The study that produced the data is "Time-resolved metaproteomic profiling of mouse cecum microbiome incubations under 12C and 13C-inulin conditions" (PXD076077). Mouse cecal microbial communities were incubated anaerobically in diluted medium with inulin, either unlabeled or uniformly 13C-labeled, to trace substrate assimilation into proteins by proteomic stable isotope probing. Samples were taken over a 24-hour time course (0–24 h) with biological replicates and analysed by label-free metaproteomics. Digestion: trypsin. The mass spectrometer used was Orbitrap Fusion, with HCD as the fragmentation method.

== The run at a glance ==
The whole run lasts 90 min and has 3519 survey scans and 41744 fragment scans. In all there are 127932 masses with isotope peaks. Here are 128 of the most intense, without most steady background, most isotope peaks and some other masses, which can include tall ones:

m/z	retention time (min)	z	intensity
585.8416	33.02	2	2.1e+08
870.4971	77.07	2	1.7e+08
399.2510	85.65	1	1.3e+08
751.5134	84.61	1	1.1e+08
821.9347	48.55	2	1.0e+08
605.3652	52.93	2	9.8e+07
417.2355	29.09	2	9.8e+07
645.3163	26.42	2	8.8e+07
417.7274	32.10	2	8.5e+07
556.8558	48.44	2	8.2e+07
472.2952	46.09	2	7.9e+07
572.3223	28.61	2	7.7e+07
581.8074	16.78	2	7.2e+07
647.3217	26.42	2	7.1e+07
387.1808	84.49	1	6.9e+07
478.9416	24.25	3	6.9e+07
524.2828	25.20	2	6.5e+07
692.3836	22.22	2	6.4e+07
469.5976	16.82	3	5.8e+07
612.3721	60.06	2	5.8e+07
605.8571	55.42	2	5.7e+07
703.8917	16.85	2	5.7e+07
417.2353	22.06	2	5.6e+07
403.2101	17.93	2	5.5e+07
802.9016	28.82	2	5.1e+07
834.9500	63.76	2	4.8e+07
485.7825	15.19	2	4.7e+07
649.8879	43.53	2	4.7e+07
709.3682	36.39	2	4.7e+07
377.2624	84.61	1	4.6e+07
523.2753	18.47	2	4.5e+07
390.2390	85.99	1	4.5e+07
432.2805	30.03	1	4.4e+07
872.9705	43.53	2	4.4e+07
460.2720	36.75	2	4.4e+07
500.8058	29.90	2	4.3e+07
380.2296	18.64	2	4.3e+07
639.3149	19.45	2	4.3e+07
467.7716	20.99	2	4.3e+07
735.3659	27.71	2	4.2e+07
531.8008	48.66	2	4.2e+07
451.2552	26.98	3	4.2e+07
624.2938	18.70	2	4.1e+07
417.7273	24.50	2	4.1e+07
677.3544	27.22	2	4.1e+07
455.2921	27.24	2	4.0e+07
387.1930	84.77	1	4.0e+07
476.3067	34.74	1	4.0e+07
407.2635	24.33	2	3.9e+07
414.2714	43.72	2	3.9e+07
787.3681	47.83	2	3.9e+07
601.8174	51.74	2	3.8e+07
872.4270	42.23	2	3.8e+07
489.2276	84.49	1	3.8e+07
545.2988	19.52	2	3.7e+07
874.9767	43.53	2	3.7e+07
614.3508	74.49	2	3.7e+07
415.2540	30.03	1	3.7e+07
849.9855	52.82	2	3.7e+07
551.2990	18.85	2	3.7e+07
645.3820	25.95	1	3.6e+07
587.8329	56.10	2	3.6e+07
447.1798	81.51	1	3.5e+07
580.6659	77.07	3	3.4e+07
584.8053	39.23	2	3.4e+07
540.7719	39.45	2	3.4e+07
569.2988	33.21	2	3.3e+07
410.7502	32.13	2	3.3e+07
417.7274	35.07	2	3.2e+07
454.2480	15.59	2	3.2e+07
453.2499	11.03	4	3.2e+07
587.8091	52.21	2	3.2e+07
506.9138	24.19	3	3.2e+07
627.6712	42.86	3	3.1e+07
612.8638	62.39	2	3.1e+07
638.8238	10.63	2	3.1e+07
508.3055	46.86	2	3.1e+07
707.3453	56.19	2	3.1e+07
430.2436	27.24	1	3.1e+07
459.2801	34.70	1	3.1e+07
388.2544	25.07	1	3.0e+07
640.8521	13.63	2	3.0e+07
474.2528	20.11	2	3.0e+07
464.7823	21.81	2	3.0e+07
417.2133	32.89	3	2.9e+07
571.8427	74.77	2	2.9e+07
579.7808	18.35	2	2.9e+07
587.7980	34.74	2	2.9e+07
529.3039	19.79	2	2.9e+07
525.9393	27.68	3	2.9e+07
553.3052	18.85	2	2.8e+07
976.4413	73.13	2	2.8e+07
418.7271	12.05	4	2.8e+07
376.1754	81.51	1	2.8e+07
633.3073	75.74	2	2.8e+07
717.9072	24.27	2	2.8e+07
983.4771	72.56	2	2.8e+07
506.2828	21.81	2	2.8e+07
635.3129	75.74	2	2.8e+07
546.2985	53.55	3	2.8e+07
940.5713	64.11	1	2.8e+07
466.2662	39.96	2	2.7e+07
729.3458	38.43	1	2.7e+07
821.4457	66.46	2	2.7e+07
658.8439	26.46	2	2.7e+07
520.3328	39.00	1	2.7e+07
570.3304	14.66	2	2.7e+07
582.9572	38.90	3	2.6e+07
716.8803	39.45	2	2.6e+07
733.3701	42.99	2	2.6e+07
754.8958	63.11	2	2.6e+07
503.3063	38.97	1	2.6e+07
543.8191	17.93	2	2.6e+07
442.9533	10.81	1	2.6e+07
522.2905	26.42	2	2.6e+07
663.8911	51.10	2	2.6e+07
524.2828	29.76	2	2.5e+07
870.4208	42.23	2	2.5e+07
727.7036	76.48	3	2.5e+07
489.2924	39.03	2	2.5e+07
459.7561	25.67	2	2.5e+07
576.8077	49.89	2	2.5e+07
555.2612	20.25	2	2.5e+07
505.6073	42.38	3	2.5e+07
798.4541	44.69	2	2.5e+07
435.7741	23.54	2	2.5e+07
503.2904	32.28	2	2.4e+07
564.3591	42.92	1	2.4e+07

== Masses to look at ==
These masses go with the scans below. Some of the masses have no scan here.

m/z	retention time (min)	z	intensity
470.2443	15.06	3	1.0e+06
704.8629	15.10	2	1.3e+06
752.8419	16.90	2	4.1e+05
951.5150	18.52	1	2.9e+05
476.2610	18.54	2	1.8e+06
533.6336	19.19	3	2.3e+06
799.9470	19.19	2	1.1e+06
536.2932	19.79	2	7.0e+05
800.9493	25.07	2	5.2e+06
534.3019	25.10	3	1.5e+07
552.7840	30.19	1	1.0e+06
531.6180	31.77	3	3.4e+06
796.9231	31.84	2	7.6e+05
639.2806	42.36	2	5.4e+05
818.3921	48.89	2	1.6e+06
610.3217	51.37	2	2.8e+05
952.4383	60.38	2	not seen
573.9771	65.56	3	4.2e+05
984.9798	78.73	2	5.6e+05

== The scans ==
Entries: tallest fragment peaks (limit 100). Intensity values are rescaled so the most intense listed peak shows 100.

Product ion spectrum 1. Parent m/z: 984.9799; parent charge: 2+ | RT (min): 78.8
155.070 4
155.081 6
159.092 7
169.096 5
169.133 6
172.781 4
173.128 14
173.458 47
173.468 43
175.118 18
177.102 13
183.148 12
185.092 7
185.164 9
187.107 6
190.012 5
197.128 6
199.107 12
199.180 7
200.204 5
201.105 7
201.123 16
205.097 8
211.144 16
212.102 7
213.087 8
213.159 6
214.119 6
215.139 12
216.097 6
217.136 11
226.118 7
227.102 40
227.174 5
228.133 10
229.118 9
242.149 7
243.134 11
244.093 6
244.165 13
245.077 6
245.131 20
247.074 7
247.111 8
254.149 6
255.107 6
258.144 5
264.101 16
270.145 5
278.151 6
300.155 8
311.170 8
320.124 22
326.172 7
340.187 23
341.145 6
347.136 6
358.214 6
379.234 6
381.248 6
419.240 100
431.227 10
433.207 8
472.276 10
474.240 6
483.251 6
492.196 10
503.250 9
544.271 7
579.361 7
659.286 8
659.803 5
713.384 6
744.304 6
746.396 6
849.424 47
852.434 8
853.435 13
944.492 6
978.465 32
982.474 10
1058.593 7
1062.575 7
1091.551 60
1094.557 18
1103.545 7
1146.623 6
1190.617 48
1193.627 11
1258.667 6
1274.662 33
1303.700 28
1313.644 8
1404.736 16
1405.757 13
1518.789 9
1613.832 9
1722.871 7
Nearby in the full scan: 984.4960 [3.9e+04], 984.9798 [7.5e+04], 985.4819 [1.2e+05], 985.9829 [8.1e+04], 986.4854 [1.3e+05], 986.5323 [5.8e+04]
Leading candidate: GFDMNTLVIEPFADPFR
Match confidence: near certain
Marked peaks: 419.240 (y3), 1091.551 (y9), 1190.617 (y10), 849.424 (y7), 978.465 (y8), 1303.700 (y11), 340.187 (int. IEP), 320.124 (b3), 175.118 (y1), 1404.736 (y12), 177.102 (a2), 1518.789 (y13), 205.097 (b2), 347.136 (int. MNT)

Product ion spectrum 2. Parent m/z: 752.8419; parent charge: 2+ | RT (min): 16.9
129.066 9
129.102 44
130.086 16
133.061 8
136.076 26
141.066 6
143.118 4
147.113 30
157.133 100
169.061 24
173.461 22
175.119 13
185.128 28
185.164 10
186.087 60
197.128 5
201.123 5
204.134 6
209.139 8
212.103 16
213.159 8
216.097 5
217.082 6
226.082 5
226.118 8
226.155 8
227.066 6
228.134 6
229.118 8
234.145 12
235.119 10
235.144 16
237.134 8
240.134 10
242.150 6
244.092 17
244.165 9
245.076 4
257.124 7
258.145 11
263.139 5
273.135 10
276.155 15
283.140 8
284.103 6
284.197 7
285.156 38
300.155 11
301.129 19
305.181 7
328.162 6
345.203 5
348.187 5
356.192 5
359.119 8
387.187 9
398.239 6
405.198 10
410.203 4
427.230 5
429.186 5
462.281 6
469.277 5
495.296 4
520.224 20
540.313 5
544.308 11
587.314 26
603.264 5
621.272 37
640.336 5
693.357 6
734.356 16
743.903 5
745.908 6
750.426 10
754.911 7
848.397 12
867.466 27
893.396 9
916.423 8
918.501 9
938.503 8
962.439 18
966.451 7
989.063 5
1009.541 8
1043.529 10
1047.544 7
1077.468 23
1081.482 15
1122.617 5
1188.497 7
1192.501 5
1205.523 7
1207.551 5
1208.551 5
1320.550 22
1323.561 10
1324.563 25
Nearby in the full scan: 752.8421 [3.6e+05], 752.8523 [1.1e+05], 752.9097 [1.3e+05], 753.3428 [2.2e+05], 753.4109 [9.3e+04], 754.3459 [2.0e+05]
Leading candidate: AIDQDNNLTDEEK
Match confidence: near certain
Marked peaks: 157.133 (a2), 129.102 (y1-H2O), 621.272 (y5), 147.113 (y1), 185.128 (b2), 1077.468 (y9), 1320.550 (y11), 520.224 (y4), 962.439 (y8), 734.356 (y6), 130.086 (y1-NH3), 276.155 (y2), 848.397 (y7), 300.155 (b3), 258.145 (y2-H2O), 405.198 (y3), 387.187 (y3-H2O), 359.119 (int. DQD), 1188.497 (y10-NH3), 1205.523 (y10), 603.264 (y10^2), 410.203 (b4-H2O)
Probable second peptide in the scan: KPHVLDIDPNAASK (2+, m/z 752.91): 226.155 (b2), 234.145 (y2), 305.181 (y3), 462.281 (b4), 587.314 (y6), 918.501 (b8), 1043.529 (y10)

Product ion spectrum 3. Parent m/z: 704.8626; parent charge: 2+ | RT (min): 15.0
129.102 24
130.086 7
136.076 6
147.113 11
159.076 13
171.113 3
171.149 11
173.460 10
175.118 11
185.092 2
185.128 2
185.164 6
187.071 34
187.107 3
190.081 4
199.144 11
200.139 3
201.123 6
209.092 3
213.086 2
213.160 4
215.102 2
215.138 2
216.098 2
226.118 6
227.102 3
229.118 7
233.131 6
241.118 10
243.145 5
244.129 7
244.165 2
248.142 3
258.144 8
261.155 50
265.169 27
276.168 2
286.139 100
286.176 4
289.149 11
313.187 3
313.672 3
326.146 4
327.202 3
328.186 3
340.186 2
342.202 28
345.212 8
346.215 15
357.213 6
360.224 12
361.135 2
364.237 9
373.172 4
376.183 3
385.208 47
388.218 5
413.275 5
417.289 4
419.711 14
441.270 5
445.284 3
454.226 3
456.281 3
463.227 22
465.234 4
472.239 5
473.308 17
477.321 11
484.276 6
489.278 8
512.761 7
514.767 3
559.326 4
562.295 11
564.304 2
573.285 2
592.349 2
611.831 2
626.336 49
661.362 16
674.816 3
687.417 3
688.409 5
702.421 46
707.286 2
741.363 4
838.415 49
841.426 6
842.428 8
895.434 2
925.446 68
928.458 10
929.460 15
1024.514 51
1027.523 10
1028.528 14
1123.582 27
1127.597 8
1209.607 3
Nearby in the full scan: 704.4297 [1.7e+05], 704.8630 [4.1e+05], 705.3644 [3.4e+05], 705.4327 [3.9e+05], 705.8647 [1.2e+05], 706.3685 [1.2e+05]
Leading candidate: DAVVVSPDHGGVTR
Match confidence: near certain
Marked peaks: 286.139 (b3), 925.446 (y9), 1024.514 (y10), 838.415 (y8), 626.336 (y6), 385.208 (b4), 187.071 (b2), 1123.582 (y11), 463.227 (y9^2), 419.711 (y8^2), 159.076 (a2), 171.149 (int. VV-CO), 562.295 (y11^2), 199.144 (int. VV), 175.118 (y1), 258.144 (a3), 489.278 (y5), 512.761 (y10^2), 484.276 (b5), 201.123 (int. VT), 357.213 (a4), 286.176 (int. VVS), 741.363 (y7), 187.107 (int. VS), 171.113 (int. AV), 456.281 (a5), 454.226 (y9-H2O^2), 276.168 (y2), 611.831 (y12^2), 213.086 (int. PD), 185.092 (int. SP)

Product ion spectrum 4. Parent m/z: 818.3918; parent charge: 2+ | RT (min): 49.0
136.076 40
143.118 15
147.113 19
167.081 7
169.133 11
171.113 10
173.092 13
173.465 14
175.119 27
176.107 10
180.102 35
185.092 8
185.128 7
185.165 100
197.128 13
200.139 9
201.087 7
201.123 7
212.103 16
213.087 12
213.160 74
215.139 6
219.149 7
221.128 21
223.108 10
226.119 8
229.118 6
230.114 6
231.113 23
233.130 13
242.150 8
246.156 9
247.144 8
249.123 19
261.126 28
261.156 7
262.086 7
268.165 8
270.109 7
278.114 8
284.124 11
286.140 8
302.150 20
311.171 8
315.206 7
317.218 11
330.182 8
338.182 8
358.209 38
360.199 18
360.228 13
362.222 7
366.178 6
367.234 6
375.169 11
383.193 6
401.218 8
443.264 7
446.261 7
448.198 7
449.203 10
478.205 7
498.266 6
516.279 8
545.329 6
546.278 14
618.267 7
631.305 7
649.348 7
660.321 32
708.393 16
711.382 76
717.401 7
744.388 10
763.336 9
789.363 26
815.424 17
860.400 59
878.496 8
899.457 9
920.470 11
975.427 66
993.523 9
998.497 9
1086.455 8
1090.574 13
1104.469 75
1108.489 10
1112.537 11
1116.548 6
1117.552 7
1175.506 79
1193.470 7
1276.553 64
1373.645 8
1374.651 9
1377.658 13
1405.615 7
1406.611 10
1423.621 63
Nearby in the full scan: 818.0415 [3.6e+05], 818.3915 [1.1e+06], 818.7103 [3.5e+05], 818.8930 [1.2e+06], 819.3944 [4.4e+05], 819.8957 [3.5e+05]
Leading candidate: IM[Oxidation]NFNTADPLYYR as its M+2 isotope
Match confidence: likely
Marked peaks: 711.382 (y5), 136.076 (imm Y), 261.126 (b2), 175.119 (y1), 197.128 (b2-CH4SO), 233.130 (a2), 375.169 (b3), 1112.537 (y9), 1374.651 (y11 isotope), 998.497 (y8), 311.171 (b3-CH4SO), 338.182 (y2), 1373.645 (y11), 618.267 (b5-H2O)

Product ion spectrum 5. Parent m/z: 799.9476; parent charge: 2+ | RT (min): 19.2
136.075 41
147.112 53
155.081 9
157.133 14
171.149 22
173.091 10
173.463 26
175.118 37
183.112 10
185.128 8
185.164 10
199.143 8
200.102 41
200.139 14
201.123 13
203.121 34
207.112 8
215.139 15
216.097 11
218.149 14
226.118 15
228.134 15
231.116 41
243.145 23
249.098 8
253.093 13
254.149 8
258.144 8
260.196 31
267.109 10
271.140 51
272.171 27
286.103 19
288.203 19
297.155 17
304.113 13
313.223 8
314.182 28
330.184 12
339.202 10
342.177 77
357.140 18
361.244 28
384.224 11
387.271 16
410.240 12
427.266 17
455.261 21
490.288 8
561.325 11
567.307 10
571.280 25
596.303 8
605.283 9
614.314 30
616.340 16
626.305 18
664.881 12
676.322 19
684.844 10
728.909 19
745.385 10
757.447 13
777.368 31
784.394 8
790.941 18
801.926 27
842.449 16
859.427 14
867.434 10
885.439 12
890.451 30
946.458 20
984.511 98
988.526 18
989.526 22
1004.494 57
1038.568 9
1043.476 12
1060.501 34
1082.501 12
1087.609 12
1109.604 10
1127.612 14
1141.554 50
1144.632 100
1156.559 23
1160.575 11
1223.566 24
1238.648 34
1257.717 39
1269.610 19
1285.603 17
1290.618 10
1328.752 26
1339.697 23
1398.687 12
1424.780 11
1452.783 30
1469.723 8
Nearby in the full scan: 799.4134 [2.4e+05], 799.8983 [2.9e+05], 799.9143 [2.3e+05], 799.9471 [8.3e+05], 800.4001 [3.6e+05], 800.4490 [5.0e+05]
Leading candidate: AAGAAIGSSRPVAETLK
Match confidence: near certain
Marked peaks: 1144.632 (y11), 342.177 (b5), 147.112 (y1), 271.140 (b4), 200.102 (b3), 1257.717 (y12), 1238.648 (b14), 260.196 (y2), 1452.783 (b16), 314.182 (a5), 361.244 (y3), 1328.752 (y13), 243.145 (a4), 1339.697 (b15), 455.261 (b6), 728.909 (y15^2), 790.941 (parent-H2O^2), 427.266 (a6), 842.449 (b10), 1127.612 (y11-NH3), 757.447 (y7), 664.881 (y13^2), 1087.609 (y10), 1424.780 (a16), 561.325 (y5), 1109.604 (b13), 1038.568 (b12), 258.144 (int. IGS), 490.288 (y4)

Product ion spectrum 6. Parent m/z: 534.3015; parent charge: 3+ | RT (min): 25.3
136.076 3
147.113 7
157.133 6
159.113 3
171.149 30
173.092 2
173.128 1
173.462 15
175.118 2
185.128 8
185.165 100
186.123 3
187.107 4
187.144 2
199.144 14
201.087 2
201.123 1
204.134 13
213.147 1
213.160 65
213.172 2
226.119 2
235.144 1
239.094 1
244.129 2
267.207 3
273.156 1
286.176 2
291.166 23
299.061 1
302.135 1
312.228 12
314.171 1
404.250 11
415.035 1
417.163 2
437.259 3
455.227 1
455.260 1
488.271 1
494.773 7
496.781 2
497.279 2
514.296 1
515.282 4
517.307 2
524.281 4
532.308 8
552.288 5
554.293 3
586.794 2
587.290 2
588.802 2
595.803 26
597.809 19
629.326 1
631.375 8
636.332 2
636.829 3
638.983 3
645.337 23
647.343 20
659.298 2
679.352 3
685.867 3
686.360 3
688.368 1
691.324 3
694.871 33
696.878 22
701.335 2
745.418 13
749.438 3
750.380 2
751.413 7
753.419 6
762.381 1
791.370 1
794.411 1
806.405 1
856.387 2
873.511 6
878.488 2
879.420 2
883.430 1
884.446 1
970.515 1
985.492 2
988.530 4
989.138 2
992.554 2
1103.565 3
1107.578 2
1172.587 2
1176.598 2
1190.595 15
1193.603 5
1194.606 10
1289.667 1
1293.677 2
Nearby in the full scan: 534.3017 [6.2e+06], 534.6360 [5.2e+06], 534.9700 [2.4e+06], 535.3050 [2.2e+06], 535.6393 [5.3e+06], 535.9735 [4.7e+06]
Leading candidate: VLVVSDDKNVQLSGK
Match confidence: near certain
Marked peaks: 185.165 (a2), 213.160 (b2), 694.871 (y13^2), 171.149 (int. VV-CO), 595.803 (y11^2), 645.337 (y12^2), 291.166 (y3), 1190.595 (y11), 199.144 (int. VV), 745.418 (y7), 204.134 (y2), 312.228 (b3), 404.250 (y4), 532.308 (y5), 631.375 (y6), 494.773 (y9^2), 751.413 (y14^2), 147.113 (y1), 873.511 (y8), 552.288 (y10^2), 515.282 (y5-NH3), 187.107 (y2-NH3), 1103.565 (y10), 636.829 (y12-NH3^2), 686.360 (y13-NH3^2), 186.123 (y2-H2O), 685.867 (y13-H2O^2), 437.259 (y8^2), 286.176 (int. VVS), 587.290 (y11-NH3^2), 636.332 (y12-H2O^2), 417.163 (int. VSDD), 244.129 (int. DK), 586.794 (y11-H2O^2), 1172.587 (y11-H2O), 201.123 (int. LS), 514.296 (y5-H2O), 302.135 (int. VSD), 455.260 (int. NVQL), 173.128 (int. LS-CO), 273.156 (y3-H2O), 1289.667 (y12), 970.515 (b9)

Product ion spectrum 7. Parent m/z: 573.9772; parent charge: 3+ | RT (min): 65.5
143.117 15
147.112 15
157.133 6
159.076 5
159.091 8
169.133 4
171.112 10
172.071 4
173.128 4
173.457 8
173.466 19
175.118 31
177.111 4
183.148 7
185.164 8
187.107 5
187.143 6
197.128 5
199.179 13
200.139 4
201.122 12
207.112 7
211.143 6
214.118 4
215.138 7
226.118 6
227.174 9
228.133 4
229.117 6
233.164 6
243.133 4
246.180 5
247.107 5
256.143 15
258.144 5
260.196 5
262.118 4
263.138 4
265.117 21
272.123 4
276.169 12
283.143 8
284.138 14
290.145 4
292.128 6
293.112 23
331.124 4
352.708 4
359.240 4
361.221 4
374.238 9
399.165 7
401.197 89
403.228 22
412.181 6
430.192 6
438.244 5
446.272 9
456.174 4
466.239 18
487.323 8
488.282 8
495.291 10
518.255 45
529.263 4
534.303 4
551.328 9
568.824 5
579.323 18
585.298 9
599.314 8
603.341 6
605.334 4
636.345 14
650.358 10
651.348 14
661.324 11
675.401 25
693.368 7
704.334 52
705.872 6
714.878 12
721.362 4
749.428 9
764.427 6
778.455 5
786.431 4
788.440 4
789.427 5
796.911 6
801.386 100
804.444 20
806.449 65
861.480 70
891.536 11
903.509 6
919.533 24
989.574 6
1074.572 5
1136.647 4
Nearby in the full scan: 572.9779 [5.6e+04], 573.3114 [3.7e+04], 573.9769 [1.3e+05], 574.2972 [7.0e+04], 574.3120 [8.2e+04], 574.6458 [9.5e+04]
Leading candidate: LNTHIGIGIPWDLDR
Match confidence: near certain
Marked peaks: 801.386 (y6), 401.197 (y6^2), 806.449 (b8), 704.334 (y5), 518.255 (y4), 175.118 (y1), 919.533 (b9), 403.228 (y3), 579.323 (b5), 466.239 (b4), 256.143 (int. PW-CO), 143.117 (int. IG-CO), 284.138 (int. PW), 636.345 (b6), 201.122 (int. DL-CO), 891.536 (a9), 171.112 (int. IG), 551.328 (a5), 749.428 (b7), 159.091 (imm W), 399.165 (int. PWD), 183.148 (int. IP-CO), 229.117 (int. DL), 211.143 (int. IP), 789.427 (b8-NH3), 438.244 (a4), 778.455 (a8), 788.440 (b8-H2O), 200.139 (a2), 290.145 (y2), 228.133 (b2)

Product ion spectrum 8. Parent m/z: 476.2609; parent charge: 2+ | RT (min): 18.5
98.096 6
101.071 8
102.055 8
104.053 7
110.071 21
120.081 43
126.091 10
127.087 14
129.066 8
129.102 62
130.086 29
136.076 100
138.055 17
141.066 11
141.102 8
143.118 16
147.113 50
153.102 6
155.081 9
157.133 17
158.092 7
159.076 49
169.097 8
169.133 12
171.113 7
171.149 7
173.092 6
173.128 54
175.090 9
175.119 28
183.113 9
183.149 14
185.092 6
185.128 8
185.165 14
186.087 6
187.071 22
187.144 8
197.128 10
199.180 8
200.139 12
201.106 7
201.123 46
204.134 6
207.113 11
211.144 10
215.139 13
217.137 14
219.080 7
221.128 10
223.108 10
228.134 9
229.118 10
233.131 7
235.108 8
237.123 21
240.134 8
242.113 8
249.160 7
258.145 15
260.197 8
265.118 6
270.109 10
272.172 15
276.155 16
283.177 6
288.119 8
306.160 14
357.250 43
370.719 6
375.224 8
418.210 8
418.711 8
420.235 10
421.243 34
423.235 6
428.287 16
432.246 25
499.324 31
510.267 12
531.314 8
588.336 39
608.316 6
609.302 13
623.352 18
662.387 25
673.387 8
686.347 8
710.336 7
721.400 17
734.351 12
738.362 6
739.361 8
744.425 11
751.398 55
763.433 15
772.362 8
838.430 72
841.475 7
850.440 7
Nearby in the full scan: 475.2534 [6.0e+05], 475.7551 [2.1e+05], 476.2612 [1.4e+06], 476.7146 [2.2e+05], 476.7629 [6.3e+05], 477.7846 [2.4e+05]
Leading candidate: ISYGVGVEK
Match confidence: very likely
Marked peaks: 136.076 (imm Y), 838.430 (y8), 129.102 (y1-H2O), 751.398 (y7), 173.128 (a2), 147.113 (y1), 201.123 (b2), 588.336 (y6), 130.086 (y1-NH3), 432.246 (y4), 276.155 (y2), 258.145 (y2-H2O), 183.113 (b2-H2O), 102.055 (imm E), 375.224 (y3), 531.314 (y5)

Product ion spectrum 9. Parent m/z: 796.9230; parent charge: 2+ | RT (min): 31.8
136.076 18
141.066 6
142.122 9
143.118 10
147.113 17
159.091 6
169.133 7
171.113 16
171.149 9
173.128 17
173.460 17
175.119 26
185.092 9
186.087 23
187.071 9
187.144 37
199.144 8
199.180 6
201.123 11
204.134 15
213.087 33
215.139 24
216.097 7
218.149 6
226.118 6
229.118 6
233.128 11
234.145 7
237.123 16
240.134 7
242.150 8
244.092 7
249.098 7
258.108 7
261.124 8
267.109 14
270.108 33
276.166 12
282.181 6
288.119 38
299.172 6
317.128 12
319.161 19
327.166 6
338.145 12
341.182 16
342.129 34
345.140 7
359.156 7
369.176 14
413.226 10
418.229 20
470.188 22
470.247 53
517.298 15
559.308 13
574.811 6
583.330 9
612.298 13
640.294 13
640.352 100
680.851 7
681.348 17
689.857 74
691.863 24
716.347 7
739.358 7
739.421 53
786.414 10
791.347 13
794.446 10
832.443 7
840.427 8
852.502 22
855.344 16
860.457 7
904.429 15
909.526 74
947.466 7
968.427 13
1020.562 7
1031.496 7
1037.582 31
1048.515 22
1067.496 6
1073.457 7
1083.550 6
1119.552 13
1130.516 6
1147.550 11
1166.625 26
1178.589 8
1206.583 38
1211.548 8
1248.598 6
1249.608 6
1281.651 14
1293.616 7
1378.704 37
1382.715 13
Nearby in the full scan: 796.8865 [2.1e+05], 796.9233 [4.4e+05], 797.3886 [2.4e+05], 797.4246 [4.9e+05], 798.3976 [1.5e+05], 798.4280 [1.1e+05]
Leading candidate: LTPDEQGLVGIGHTR
Match confidence: near certain
Marked peaks: 640.352 (y6), 689.857 (y13^2), 909.526 (y9), 470.247 (y4), 739.421 (y7), 187.144 (a2), 1378.704 (y13), 342.129 (int. PDE), 1037.582 (y10), 175.119 (y1), 1166.625 (y11), 215.139 (b2), 470.188 (int. PDEQ), 852.502 (y8), 681.348 (y13-NH3^2), 1281.651 (y12), 640.294 (int. PDEQGL), 276.166 (y2), 413.226 (y3), 583.330 (y5), 680.851 (y13-H2O^2), 1020.562 (y10-NH3), 299.172 (int. QGL), 574.811 (y11-H2O^2)

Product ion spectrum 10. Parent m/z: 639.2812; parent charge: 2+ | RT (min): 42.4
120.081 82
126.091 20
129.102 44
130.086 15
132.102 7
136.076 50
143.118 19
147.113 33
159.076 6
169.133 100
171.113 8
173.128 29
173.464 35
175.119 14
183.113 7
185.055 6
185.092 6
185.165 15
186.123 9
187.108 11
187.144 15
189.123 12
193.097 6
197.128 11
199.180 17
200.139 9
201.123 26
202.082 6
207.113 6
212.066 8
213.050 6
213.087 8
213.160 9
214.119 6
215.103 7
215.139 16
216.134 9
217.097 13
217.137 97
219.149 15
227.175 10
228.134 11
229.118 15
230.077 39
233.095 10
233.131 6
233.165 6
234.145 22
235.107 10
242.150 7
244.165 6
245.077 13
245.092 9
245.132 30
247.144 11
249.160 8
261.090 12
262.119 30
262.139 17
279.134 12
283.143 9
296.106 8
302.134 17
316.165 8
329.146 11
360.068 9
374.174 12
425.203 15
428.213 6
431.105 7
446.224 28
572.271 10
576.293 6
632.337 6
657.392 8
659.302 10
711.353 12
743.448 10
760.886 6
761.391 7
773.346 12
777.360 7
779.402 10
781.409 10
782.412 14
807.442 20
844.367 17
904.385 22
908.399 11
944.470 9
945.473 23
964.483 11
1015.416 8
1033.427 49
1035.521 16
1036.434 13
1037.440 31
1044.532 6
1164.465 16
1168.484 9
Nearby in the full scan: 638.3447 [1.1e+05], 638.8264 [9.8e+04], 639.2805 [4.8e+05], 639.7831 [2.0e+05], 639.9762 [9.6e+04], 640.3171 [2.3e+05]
Leading candidate: LMEMNSFYDK
Match confidence: near certain
Marked peaks: 217.137 (a2), 120.081 (imm F), 136.076 (imm Y), 1033.427 (y8), 129.102 (y1-H2O), 147.113 (y1), 245.132 (b2), 904.385 (y7), 262.139 (y2), 1164.465 (y9), 425.203 (y3), 130.086 (y1-NH3), 773.346 (y6), 374.174 (b3), 659.302 (y5), 572.271 (y4), 1015.416 (y8-H2O)

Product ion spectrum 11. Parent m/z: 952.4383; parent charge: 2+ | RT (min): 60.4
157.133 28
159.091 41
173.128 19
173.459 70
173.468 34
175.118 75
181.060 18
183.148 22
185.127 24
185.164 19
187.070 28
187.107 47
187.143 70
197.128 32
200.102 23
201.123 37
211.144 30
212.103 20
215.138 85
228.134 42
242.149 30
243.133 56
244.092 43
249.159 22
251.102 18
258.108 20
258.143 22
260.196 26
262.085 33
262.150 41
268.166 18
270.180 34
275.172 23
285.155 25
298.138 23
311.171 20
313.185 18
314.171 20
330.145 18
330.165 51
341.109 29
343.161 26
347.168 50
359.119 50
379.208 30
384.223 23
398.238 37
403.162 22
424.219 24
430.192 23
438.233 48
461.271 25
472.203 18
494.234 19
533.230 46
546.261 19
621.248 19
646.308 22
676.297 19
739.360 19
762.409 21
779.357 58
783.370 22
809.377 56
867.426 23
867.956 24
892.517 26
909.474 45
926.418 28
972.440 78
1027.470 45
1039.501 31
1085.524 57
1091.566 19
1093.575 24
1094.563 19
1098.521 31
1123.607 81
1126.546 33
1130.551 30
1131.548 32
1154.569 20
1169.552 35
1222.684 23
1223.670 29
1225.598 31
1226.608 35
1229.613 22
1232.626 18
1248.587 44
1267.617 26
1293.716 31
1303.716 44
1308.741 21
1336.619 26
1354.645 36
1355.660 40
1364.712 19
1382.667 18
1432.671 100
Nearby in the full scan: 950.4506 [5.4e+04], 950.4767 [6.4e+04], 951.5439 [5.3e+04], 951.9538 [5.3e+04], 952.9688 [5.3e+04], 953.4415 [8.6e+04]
Leading candidate: LEDNPSYLYYLGEGDR
Match confidence: near certain
Marked peaks: 1432.671 (y12), 215.138 (a2), 972.440 (y8), 175.118 (y1), 1085.524 (y9), 243.133 (b2), 809.377 (y7), 330.165 (a3), 347.168 (y3), 359.119 (int. EDN), 533.230 (y5), 1248.587 (y10), 244.092 (int. GEG), 341.109 (int. EDN-H2O), 646.308 (y6), 472.203 (b4)

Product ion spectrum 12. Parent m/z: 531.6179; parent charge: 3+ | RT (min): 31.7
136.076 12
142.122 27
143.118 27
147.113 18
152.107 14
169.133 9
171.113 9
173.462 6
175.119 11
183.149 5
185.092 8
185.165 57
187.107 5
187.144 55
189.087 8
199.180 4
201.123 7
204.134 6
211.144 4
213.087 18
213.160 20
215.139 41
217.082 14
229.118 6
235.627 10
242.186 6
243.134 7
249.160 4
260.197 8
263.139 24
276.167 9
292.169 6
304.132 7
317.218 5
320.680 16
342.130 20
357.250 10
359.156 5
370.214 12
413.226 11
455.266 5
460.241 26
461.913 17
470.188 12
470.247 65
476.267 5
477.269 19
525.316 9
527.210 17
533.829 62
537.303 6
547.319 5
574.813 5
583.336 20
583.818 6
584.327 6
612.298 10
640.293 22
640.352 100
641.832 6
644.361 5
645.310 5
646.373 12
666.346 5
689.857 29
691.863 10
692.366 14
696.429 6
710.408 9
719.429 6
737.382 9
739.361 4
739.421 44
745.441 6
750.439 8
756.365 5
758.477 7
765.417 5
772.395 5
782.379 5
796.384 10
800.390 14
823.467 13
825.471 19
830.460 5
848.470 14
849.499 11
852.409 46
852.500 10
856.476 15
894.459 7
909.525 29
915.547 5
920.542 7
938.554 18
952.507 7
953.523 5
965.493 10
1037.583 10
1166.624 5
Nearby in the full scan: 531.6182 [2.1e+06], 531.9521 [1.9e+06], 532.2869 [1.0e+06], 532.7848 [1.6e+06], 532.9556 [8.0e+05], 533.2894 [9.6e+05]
Same neutral mass as scan 9, at another charge and at about the same time. Recurring here: scan 9's y5, y6, y7, y8, y9, y10, y11 and y13^2.
Leading candidate: LTPDEQGLVGIGHTR
Match confidence: near certain
Marked peaks: 640.352 (y6), 470.247 (y4), 187.144 (a2), 739.421 (y7), 215.139 (b2), 689.857 (y13^2), 909.525 (y9), 460.241 (y13^3), 640.293 (int. PDEQGL), 583.336 (y5), 342.130 (int. PDE), 527.210 (int. PDEQG), 320.680 (y6^2), 470.188 (int. PDEQ), 370.214 (y7^2), 175.119 (y1), 413.226 (y3), 235.627 (y4^2), 852.500 (y8), 1037.583 (y10), 276.167 (y2), 583.818 (y11^2), 292.169 (y5^2), 1166.624 (y11), 574.813 (y11-H2O^2), 455.266 (y9^2)

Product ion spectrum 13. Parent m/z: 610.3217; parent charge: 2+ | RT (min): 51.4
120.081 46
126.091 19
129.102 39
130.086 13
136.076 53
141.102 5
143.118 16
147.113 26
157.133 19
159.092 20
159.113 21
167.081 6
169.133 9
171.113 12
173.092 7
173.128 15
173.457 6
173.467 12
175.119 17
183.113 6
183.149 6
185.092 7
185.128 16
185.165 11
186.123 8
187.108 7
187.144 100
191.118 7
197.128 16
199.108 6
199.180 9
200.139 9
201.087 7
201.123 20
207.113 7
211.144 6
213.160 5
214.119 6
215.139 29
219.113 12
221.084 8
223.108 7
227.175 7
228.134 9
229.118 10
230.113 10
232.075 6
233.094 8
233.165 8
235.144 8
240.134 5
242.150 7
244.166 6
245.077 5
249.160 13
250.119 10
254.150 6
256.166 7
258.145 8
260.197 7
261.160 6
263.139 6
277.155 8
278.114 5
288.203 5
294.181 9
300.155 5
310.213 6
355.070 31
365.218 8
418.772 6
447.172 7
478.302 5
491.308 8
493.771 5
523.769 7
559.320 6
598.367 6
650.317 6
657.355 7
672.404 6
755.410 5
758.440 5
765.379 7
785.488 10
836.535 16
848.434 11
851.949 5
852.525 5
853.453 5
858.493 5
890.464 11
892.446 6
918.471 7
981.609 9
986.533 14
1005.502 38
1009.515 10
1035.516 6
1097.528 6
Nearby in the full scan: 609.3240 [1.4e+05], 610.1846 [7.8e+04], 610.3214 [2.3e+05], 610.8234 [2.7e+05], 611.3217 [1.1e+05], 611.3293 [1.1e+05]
Leading candidate: TLSYNYLAFK
Match confidence: near certain
Marked peaks: 187.144 (a2), 136.076 (imm Y), 120.081 (imm F), 129.102 (y1-H2O), 1005.502 (y8), 215.139 (b2), 147.113 (y1), 197.128 (b2-H2O), 130.086 (y1-NH3), 294.181 (y2), 277.155 (y2-NH3), 365.218 (y3), 918.471 (y7), 478.302 (y4), 755.410 (y6)

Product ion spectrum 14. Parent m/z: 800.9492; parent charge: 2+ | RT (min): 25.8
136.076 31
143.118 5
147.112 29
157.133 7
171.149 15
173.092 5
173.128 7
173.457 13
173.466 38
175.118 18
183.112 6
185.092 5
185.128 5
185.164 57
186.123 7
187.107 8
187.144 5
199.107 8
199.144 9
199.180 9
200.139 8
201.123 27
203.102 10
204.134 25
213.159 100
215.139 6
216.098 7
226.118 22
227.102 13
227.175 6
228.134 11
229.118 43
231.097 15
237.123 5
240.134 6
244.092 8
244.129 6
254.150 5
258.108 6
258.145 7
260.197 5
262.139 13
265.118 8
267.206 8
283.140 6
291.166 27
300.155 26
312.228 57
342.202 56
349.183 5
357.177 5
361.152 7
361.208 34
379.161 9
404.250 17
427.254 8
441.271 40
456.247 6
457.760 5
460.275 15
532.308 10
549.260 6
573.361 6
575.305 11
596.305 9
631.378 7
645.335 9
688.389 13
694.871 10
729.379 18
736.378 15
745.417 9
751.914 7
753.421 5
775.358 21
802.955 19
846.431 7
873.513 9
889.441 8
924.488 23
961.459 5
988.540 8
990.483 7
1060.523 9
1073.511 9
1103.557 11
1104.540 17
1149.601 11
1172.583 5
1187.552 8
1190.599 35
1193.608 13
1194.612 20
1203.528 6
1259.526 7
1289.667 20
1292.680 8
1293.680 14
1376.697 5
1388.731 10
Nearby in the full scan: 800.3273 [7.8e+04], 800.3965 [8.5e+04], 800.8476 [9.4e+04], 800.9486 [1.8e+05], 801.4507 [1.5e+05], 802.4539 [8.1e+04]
The same neutral mass as scan 6, in a different charge state. Shared peaks include scan 6's y6, y7, y8, y10, y11, y12, y12^2 and y13^2.
Leading candidate: VLVVSDDKNVQLSGK
Match confidence: near certain
Marked peaks: 213.159 (b2), 185.164 (a2), 312.228 (b3), 1190.599 (y11), 147.112 (y1), 291.166 (y3), 204.134 (y2), 1289.667 (y12), 404.250 (y4), 1103.557 (y10), 532.308 (y5), 1388.731 (y13), 694.871 (y13^2), 645.335 (y12^2), 745.417 (y7), 873.513 (y8), 988.540 (y9), 187.107 (y2-NH3), 186.123 (y2-H2O), 258.145 (int. LSG), 631.378 (y6), 240.134 (int. LSG-H2O), 1172.583 (y11-H2O)

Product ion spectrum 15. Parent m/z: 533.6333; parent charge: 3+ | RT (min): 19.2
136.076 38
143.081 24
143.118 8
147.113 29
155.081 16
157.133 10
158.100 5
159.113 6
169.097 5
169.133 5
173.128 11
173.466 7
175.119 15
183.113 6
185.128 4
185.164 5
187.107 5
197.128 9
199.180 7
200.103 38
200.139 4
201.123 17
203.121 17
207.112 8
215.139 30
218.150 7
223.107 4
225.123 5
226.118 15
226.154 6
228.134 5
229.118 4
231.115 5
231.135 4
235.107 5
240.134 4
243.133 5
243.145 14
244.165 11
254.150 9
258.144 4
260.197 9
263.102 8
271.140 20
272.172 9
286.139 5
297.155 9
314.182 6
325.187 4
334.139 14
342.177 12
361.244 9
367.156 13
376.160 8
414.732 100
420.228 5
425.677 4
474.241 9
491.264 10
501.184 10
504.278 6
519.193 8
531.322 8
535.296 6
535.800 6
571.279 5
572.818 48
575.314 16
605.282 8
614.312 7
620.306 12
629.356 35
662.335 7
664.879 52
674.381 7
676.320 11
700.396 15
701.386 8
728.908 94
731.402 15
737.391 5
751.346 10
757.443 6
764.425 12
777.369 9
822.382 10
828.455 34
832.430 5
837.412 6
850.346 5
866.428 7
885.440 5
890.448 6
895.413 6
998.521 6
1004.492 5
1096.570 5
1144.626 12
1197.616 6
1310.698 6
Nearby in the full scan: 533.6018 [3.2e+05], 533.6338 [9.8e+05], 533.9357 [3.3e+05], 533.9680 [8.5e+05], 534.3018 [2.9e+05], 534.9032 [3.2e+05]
Same neutral mass as scan 5, in a different charge state and at about the same time. The peaks in common include that scan's b5, y1, y2, y3, y7, y11, y13^2 and y15^2.
Leading candidate: AAGAAIGSSRPVAETLK
Match confidence: near certain
Marked peaks: 728.908 (y15^2), 664.879 (y13^2), 572.818 (y11^2), 200.103 (b3), 629.356 (y12^2), 147.113 (y1), 143.081 (b2), 271.140 (b4), 700.396 (y14^2), 243.145 (a4), 764.425 (y16^2), 342.177 (b5), 1144.626 (y11), 260.197 (y2), 361.244 (y3), 535.800 (y10-NH3^2), 314.182 (a5), 757.443 (y7), 240.134 (int. IGS-H2O), 258.144 (int. IGS)

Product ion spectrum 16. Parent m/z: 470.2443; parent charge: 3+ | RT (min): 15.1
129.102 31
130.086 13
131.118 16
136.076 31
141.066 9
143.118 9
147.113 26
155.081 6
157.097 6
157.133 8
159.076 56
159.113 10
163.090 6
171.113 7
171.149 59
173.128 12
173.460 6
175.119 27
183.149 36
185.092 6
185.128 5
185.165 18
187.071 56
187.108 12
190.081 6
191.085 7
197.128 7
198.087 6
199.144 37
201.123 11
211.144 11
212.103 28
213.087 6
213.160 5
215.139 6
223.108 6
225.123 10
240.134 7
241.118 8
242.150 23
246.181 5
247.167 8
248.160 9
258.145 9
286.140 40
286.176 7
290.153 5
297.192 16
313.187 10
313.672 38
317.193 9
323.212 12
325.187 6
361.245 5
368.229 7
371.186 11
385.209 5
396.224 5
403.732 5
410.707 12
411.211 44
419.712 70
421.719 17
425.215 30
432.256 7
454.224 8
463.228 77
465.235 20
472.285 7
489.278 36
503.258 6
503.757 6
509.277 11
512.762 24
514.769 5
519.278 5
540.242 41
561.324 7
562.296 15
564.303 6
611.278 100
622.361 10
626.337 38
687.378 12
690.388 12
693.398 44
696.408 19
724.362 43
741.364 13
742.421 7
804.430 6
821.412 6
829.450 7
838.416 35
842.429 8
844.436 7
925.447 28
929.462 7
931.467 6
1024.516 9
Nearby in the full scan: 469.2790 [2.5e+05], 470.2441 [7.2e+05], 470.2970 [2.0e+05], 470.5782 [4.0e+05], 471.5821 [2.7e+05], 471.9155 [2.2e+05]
The same neutral mass as scan 3, at another charge and at about the same time. Recurring here: that scan's y7, y8, y8^2, y9, y9^2, y10, y10^2 and y11^2.
Leading candidate: DAVVVSPDHGGVTR
Match confidence: near certain
Marked peaks: 463.228 (y9^2), 419.712 (y8^2), 159.076 (a2), 187.071 (b2), 286.140 (b3), 313.672 (y6^2), 626.337 (y6), 489.278 (y5), 838.416 (y8), 925.447 (y9), 175.119 (y1), 512.762 (y10^2), 562.296 (y11^2), 741.364 (y7), 410.707 (y8-H2O^2), 371.186 (y7^2), 258.145 (a3), 1024.516 (y10), 454.224 (y9-H2O^2), 286.176 (int. VVS), 432.256 (y4), 503.757 (y10-H2O^2), 385.209 (b4)

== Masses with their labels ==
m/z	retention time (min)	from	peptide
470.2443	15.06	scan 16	DAVVVSPDHGGVTR
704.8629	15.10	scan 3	DAVVVSPDHGGVTR
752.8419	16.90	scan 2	AIDQDNNLTDEEK
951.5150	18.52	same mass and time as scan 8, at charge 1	ISYGVGVEK
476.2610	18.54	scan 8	ISYGVGVEK
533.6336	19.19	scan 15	AAGAAIGSSRPVAETLK
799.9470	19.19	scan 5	AAGAAIGSSRPVAETLK
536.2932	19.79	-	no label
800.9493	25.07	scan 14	VLVVSDDKNVQLSGK
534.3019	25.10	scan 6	VLVVSDDKNVQLSGK
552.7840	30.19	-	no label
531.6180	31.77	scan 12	LTPDEQGLVGIGHTR
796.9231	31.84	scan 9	LTPDEQGLVGIGHTR
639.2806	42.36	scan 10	LMEMNSFYDK
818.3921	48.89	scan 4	IM[Oxidation]NFNTADPLYYR as its M+2 isotope (uncertain)
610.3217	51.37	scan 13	TLSYNYLAFK
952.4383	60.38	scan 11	LEDNPSYLYYLGEGDR
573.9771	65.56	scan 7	LNTHIGIGIPWDLDR
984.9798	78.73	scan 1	GFDMNTLVIEPFADPFR